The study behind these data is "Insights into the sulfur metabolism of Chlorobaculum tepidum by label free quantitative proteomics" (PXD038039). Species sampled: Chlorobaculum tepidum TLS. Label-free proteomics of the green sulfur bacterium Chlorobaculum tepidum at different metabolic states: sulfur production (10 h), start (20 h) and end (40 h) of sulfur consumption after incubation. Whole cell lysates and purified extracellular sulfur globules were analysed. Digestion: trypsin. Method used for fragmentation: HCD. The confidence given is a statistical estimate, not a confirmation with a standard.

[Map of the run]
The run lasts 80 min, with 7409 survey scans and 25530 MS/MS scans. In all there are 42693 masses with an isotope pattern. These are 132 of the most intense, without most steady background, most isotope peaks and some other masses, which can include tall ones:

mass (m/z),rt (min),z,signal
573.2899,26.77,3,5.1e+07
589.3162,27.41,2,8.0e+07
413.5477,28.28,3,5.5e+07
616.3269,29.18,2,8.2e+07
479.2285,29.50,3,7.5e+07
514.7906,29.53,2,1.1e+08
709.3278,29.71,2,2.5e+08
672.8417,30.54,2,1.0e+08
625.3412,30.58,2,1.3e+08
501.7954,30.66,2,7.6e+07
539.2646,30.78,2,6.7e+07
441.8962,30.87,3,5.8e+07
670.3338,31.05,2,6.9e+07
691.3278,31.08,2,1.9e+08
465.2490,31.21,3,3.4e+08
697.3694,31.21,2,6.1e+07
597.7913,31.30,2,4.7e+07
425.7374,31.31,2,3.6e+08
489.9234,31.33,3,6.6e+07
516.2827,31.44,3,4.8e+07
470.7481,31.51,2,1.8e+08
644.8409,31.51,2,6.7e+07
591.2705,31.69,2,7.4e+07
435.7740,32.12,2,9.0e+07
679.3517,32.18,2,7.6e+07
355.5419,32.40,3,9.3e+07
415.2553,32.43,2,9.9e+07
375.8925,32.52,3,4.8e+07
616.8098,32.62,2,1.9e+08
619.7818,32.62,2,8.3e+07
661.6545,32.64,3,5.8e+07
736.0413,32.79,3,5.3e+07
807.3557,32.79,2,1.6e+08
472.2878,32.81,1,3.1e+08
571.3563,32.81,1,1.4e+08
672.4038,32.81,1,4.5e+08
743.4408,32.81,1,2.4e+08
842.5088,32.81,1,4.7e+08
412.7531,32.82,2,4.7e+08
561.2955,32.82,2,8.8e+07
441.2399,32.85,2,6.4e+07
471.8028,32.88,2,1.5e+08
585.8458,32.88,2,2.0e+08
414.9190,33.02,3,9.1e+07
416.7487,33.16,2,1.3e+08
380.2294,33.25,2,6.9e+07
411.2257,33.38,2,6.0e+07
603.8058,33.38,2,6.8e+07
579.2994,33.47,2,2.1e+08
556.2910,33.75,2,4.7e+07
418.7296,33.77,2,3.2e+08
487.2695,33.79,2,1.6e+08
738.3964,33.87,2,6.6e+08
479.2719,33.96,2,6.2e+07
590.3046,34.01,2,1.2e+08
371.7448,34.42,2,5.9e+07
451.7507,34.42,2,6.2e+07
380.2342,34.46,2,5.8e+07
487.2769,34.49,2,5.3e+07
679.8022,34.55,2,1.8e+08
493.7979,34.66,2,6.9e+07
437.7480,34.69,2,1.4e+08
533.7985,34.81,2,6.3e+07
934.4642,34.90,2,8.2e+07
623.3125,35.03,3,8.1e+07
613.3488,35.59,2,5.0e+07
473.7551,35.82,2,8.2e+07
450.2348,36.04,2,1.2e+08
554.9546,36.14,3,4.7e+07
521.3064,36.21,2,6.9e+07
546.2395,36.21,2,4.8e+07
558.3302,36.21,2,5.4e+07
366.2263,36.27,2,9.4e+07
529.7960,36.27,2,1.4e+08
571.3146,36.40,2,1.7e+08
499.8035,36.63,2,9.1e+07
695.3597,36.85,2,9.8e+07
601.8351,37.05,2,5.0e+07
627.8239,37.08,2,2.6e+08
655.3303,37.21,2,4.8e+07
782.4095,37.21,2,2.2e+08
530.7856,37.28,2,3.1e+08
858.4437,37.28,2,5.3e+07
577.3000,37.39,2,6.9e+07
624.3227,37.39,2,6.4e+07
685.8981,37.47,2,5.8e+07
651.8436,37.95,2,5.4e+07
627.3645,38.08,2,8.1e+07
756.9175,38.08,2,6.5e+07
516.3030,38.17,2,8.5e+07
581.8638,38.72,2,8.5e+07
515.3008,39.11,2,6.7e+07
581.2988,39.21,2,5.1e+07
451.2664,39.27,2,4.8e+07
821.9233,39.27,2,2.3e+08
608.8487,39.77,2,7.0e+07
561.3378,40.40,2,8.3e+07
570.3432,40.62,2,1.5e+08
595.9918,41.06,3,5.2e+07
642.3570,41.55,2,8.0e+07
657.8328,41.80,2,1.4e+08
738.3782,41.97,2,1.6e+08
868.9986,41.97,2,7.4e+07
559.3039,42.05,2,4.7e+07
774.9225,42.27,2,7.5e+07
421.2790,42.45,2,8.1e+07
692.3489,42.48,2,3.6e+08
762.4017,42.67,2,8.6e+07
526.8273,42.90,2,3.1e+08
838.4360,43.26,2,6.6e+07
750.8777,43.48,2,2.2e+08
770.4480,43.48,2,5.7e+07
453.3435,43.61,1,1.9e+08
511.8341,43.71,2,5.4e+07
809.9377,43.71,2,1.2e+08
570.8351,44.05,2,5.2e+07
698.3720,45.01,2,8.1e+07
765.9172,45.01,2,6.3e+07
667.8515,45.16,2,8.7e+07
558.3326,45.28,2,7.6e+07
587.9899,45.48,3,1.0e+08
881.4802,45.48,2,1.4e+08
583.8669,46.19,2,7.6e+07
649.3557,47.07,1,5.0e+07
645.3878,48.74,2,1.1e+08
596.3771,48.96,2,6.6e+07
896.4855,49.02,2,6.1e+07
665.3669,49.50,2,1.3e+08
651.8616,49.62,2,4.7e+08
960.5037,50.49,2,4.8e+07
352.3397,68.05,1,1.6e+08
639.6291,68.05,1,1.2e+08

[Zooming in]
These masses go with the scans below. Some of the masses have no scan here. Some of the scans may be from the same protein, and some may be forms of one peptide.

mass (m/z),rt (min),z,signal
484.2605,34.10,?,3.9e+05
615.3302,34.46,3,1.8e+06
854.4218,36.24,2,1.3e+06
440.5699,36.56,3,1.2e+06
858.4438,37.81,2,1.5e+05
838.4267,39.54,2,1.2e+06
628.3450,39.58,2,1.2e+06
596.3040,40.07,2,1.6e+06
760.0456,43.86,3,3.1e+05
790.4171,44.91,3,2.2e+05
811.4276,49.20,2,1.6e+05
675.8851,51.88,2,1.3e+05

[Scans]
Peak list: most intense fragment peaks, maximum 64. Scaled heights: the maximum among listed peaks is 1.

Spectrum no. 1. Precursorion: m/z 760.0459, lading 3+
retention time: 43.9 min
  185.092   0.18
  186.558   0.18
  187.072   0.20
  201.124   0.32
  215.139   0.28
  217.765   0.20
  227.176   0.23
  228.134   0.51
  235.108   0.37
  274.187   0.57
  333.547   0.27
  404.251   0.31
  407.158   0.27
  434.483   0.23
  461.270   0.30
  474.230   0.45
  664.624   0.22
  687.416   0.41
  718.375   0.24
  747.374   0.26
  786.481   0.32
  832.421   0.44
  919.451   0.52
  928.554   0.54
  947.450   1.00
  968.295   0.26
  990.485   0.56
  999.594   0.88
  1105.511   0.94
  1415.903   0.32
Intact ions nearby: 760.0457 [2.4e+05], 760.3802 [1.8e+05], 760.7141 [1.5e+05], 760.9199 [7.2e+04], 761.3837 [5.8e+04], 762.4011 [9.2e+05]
Match: SM(ox)AEKLAAELLDASNEQGASVK (90%)
Fragment matches: 404.251: y4, 461.270: y5, 718.375: y7, 832.421: y8, 919.451: y9, 990.485: y10, 1105.511: y11, 747.374: b7, 947.450: b9, 474.230: b9(2+), 187.072: internal DA, 227.176: internal LL

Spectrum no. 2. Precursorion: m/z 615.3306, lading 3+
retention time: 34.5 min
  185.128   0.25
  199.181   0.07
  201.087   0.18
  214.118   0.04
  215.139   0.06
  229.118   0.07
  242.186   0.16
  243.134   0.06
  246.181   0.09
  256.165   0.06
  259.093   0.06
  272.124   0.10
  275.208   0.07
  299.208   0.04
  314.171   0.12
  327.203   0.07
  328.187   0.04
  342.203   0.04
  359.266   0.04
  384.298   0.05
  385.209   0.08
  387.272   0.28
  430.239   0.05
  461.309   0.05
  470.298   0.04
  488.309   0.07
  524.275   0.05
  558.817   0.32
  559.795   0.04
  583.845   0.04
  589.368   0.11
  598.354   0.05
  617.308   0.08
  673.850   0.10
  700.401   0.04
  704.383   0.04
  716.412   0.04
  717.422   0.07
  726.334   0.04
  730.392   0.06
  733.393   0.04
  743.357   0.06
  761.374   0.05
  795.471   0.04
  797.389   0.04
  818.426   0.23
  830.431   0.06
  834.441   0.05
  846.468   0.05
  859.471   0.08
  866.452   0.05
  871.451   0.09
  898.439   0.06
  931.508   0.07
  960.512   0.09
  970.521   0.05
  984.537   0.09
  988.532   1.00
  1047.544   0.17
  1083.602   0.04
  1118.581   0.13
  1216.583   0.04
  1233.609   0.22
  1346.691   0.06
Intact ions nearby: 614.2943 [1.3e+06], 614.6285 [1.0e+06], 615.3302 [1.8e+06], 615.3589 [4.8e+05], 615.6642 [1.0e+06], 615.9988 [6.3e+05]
Match: LAAELLDASNEQGASVKK (99%)
Fragment matches: 275.208: y2, 461.309: y4, 589.368: y6, 717.422: y7, 846.468: y8, 960.512: y9, 1047.544: y10, 524.275: y10(2+), 1118.581: y11, 559.795: y11(2+), 1233.609: y12, 617.308: y12(2+), 1346.691: y13, 673.850: y13(2+), 730.392: y14(2+), 830.431: y16(2+), 185.128: b2, 256.165: b3, 385.209: b4, 700.401: y7-NH3, 1216.583: y12-NH3, 272.124: internal AAE, 314.171: internal AEL, 342.203: internal LLD

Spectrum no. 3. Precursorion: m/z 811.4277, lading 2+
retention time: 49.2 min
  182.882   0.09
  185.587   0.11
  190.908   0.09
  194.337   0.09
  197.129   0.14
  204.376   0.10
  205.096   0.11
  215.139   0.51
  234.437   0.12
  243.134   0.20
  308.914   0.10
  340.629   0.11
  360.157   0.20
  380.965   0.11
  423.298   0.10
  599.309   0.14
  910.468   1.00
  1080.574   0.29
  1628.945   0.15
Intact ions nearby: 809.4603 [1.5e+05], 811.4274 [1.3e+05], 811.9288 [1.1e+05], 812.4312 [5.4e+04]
Match: EILDAGIPFDSVAFK (90%)
Fragment matches: 910.468: y8, 1080.574: y10, 243.134: b2, 599.309: b6, 215.139: a2, 360.157: internal PFD

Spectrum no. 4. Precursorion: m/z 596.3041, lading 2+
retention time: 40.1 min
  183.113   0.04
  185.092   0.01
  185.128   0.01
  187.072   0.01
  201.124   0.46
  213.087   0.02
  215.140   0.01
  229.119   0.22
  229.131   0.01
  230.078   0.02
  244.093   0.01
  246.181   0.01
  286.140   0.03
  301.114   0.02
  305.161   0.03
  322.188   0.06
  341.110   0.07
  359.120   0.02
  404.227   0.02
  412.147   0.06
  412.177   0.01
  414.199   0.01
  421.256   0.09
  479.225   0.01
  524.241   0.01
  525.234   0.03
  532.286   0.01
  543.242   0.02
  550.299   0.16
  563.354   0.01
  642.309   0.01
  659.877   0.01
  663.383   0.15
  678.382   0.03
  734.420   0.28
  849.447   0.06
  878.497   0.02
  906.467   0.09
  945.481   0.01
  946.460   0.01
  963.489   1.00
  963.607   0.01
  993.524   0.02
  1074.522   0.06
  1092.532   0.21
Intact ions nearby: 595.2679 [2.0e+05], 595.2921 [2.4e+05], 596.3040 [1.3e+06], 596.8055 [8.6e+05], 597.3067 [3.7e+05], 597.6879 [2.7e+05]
Match: VEGGDALEVFR (99%)
Fragment matches: 322.188: y2, 421.256: y3, 550.299: y4, 663.383: y5, 734.420: y6, 849.447: y7, 906.467: y8, 963.489: y9, 1092.532: y10, 229.119: b2, 286.140: b3, 642.309: b7, 305.161: y2-NH3, 404.227: y3-NH3, 532.286: y4-H2O, 945.481: y9-H2O, 946.460: y9-NH3, 1074.522: y10-H2O, 201.124: a2, 185.128: internal AL, 187.072: internal EG, 230.078: internal GGD, 244.093: internal EGG, 301.114: internal GGDA, 359.120: internal EGGD

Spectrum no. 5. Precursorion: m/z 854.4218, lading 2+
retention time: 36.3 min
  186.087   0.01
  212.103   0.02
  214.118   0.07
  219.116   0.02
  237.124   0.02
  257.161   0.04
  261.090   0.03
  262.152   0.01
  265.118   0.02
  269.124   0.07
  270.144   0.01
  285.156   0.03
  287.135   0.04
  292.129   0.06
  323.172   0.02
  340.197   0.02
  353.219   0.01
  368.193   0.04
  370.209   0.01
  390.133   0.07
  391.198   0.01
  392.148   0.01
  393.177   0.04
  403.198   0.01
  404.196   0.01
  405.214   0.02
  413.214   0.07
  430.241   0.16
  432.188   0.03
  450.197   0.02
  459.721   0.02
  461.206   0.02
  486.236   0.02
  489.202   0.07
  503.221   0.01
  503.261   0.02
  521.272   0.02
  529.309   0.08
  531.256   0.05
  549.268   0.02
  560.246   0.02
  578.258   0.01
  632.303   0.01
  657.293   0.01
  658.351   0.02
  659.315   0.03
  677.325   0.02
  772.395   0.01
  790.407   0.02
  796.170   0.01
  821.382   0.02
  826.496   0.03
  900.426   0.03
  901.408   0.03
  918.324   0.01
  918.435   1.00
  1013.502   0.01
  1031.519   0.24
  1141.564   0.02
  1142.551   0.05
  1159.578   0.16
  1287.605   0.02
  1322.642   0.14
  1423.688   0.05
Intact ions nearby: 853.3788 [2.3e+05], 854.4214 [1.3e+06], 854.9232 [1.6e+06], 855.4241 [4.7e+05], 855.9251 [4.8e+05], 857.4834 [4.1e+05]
Match: VGGATYQIPM(diox)EVPASR (90%)
Fragment matches: 262.152: y2, 430.241: y4, 529.309: y5, 658.351: y6, 821.382: y7, 918.435: y8, 459.721: y8(2+), 1031.519: y9, 1159.578: y10, 1322.642: y11, 1423.688: y12, 214.118: b3, 285.156: b4, 549.268: b6, 677.325: b7, 790.407: b8, 413.214: y4-NH3, 900.426: y8-H2O, 901.408: y8-NH3, 1013.502: y9-H2O, 1141.564: y10-H2O, 1142.551: y10-NH3, 368.193: b5-H2O, 531.256: b6-H2O, 659.315: b7-H2O, 772.395: b8-H2O, 257.161: a4, 521.272: a6, 186.087: internal GGA, 237.124: internal TY-CO, 261.090: internal PM(diox), 265.118: internal TY, 287.135: internal GGAT, 292.129: internal YQ, 390.133: internal PM(diox)E, 392.148: internal M(diox)EV, 393.177: internal TYQ, 405.214: internal YQI, 489.202: internal PM(diox)EV, 503.221: internal IPM(diox)E, 657.293: internal PM(diox)EVPA

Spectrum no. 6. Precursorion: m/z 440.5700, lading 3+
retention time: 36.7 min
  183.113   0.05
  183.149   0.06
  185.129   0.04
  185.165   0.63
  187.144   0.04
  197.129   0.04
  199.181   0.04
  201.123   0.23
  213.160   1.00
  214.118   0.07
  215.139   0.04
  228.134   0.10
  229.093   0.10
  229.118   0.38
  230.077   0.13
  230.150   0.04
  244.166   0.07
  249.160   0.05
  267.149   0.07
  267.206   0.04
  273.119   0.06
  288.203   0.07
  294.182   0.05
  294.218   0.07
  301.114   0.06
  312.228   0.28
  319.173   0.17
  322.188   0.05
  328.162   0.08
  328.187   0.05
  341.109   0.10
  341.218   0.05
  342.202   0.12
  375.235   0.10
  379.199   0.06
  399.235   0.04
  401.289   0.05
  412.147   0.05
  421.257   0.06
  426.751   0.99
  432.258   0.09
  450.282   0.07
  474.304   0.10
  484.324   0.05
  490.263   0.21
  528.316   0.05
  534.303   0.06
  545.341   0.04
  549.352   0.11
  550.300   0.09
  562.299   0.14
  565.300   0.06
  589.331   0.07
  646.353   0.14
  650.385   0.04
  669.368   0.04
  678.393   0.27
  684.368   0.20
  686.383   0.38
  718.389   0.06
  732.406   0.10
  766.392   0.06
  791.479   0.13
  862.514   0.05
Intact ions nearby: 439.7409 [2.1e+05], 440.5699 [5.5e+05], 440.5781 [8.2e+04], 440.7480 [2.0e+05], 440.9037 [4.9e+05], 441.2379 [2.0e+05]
Relative to scan 4, this peptide measures about 128.09 Da heavier. Recurring here: scan 4's b2. Shifted by that mass: scan 4's y2 to 450.282 (y3 here), y3 to 549.352 (y4 here), y4 to 678.393 (y5 here), y5 to 791.479 (y6 here), y6 to 862.514 (y7 here).
Match: VEGGDALEVFRK (90%)
Fragment matches: 450.282: y3, 549.352: y4, 678.393: y5, 791.479: y6, 862.514: y7, 229.118: b2, 201.123: a2

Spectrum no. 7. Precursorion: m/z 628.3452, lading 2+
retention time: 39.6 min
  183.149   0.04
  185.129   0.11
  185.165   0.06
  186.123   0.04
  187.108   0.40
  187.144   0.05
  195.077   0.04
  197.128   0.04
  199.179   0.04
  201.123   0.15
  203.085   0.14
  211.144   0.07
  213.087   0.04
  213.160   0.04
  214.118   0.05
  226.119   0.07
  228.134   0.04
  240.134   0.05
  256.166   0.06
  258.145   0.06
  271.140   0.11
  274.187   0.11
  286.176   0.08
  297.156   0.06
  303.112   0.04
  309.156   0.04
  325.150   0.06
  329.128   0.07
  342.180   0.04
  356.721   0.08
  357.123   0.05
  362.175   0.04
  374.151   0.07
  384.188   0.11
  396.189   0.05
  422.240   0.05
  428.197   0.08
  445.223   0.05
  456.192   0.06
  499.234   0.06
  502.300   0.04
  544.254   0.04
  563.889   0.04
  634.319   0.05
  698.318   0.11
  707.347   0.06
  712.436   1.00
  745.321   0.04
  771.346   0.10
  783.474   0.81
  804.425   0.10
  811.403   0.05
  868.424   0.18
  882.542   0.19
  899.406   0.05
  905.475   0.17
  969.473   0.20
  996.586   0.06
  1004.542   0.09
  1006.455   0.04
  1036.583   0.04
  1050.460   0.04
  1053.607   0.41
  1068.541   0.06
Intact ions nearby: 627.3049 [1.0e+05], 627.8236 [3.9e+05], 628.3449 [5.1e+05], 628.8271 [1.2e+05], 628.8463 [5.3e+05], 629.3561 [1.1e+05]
Match: AMGNVAPLVEVR (99%)
Fragment matches: 274.187: y2, 502.300: y4, 712.436: y6, 356.721: y6(2+), 783.474: y7, 882.542: y8, 996.586: y9, 1053.607: y10, 203.085: b2, 374.151: b4, 544.254: b6, 1036.583: y10-NH3, 357.123: b4-NH3, 456.192: b5-NH3, 183.149: internal PL-CO, 185.165: internal LV-CO, 186.123: internal NV-CO, 211.144: internal PL, 213.160: internal LV, 214.118: internal NV, 271.140: internal GNV, 303.112: internal MGN, 342.180: internal GNVA
Further peaks fit a co-eluting peptide: SVVTGIEM(ox)FQK (2+), giving 187.108: b2, 286.176: b3, 422.240: y3, 698.318: y5, 811.403: y6, 868.424: y7, 969.473: y8, 1068.541: y9

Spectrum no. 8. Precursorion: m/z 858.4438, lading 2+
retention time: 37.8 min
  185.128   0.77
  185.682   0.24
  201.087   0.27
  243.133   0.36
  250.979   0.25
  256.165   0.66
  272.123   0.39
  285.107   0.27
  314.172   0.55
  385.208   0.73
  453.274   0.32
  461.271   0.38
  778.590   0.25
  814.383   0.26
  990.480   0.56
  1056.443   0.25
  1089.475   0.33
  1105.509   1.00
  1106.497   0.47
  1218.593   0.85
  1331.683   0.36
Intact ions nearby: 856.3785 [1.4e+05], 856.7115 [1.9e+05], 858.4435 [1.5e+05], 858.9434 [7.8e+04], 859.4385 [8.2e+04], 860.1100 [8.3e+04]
Relative to scan 2, this peptide measures about 128.10 Da lighter. Shared peaks include that scan's b2, b3 and b4. Moved by the same mass: that scan's y6 to 461.271 (y5 here), y11 to 990.480 (y10 here), y12 to 1105.509 (y11 here), y13 to 1218.593 (y12 here).
Match: LAAELLDASNEQGASVK (90%)
Fragment matches: 461.271: y5, 990.480: y10, 1105.509: y11, 1218.593: y12, 1331.683: y13, 185.128: b2, 256.165: b3, 385.208: b4, 201.087: internal AE, 243.133: internal EL, 272.123: internal AAE, 314.172: internal AEL

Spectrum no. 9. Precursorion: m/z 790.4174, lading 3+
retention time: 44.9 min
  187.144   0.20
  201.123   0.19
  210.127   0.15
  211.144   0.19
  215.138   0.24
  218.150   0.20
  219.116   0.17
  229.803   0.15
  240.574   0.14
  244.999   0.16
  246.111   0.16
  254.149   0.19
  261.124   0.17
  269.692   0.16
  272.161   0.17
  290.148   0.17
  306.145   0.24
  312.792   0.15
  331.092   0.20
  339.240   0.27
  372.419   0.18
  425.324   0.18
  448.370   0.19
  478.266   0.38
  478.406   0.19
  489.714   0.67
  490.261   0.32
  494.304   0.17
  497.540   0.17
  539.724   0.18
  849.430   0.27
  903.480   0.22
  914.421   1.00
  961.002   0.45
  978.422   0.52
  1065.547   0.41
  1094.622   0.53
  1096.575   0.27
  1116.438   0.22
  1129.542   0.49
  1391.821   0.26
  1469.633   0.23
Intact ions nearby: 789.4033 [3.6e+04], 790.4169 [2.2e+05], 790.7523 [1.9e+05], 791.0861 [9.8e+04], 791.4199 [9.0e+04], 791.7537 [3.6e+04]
Match: IGTIDIDRPIILAPM(ox)EDVTDR (90%)
Fragment matches: 290.148: y2, 490.261: y4, 978.422: y8, 489.714: y8(2+), 272.161: b3, 1094.622: b10, 1391.821: b13, 914.421: y8-CH4SO, 254.149: b3-H2O

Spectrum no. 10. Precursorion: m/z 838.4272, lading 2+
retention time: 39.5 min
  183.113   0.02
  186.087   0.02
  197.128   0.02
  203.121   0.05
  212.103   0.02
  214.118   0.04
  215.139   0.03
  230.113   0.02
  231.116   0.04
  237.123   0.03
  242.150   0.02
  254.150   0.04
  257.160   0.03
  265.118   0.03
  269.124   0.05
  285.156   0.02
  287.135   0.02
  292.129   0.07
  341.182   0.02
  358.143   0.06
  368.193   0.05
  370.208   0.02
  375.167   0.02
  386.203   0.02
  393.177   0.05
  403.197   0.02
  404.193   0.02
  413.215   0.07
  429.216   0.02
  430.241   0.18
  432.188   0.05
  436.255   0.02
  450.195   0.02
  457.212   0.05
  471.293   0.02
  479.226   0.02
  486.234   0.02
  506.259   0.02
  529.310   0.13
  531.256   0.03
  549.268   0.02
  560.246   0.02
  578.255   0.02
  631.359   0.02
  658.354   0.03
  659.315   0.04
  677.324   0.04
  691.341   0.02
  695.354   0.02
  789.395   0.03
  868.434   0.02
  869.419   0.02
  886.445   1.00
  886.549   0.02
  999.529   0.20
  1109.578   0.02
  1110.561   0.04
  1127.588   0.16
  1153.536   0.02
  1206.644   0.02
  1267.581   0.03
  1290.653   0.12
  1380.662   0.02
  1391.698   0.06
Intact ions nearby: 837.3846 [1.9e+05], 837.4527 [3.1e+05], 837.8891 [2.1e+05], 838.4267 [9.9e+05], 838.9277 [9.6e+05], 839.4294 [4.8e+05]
Relative to scan 5, this peptide measures about 31.99 Da lighter. Recurring here: that scan's b3, b4, b6, b7, y4, y5 and y6. Shifted by that mass: that scan's y7 to 789.395, y8 to 886.445, y9 to 999.529, y10 to 1127.588, y11 to 1290.653.
Match: VGGATYQIPMEVPASR (99%)
Fragment matches: 430.241: y4, 529.310: y5, 658.354: y6, 789.395: y7, 886.445: y8, 999.529: y9, 1127.588: y10, 1290.653: y11, 1391.698: y12, 214.118: b3, 285.156: b4, 386.203: b5, 549.268: b6, 677.324: b7, 413.215: y4-NH3, 868.434: y8-H2O, 869.419: y8-NH3, 1109.578: y10-H2O, 1110.561: y10-NH3, 368.193: b5-H2O, 531.256: b6-H2O, 659.315: b7-H2O, 257.160: a4, 186.087: internal GGA, 197.128: internal VP, 212.103: internal GAT-H2O, 230.113: internal GAT, 237.123: internal TY-CO, 242.150: internal QI, 265.118: internal TY, 287.135: internal GGAT, 292.129: internal YQ, 358.143: internal PME, 375.167: internal TYQ-H2O, 393.177: internal TYQ, 457.212: internal PMEV, 506.259: internal TYQI

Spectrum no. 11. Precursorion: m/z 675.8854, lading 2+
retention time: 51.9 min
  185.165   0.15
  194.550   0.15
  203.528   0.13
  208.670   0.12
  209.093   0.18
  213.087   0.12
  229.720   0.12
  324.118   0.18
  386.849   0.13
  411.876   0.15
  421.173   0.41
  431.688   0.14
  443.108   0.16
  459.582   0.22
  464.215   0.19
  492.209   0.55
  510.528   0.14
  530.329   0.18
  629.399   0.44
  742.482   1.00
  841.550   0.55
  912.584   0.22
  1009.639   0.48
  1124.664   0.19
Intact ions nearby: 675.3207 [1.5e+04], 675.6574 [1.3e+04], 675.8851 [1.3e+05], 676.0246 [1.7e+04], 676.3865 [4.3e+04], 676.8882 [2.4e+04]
Match: EPDPAVIVELLR (99%)
Fragment matches: 530.329: y4, 629.399: y5, 742.482: y6, 841.550: y7, 912.584: y8, 1009.639: y9, 1124.664: y10, 209.093: b2-H2O, 324.118: b3-H2O, 421.173: b4-H2O, 492.209: b5-H2O, 213.087: internal PD

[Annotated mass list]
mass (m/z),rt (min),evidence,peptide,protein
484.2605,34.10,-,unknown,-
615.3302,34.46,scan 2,LAAELLDASNEQGASVKK,rpsG
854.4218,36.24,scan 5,VGGATYQIPM(diox)EVPASR,rpsG
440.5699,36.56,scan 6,VEGGDALEVFRK,rpsG
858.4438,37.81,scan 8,LAAELLDASNEQGASVK,rpsG
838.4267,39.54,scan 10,VGGATYQIPMEVPASR,rpsG
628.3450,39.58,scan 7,AMGNVAPLVEVR,rpsG
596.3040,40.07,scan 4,VEGGDALEVFR,rpsG
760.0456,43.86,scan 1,SM(ox)AEKLAAELLDASNEQGASVK,rpsG
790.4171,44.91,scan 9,IGTIDIDRPIILAPM(ox)EDVTDR,tRNA-dihydrouridine synthase (Q8KB61)
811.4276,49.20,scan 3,EILDAGIPFDSVAFK,oadA
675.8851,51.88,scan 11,EPDPAVIVELLR,tRNA-dihydrouridine synthase (Q8KB61)

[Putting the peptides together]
- Scans 1, 2, 4, 5, 6, 7, 8 and 10: 7 peptides of Small ribosomal subunit protein uS7 (rpsG, P59060). These scans cover residues 53-76, 80-95 and 115-137 of its 156 residues.
- Scans 9 and 11: 2 peptides of tRNA-dihydrouridine synthase (CT1929, Q8KB61). These scans cover residues 8-28 and 308-319 of its 352 residues.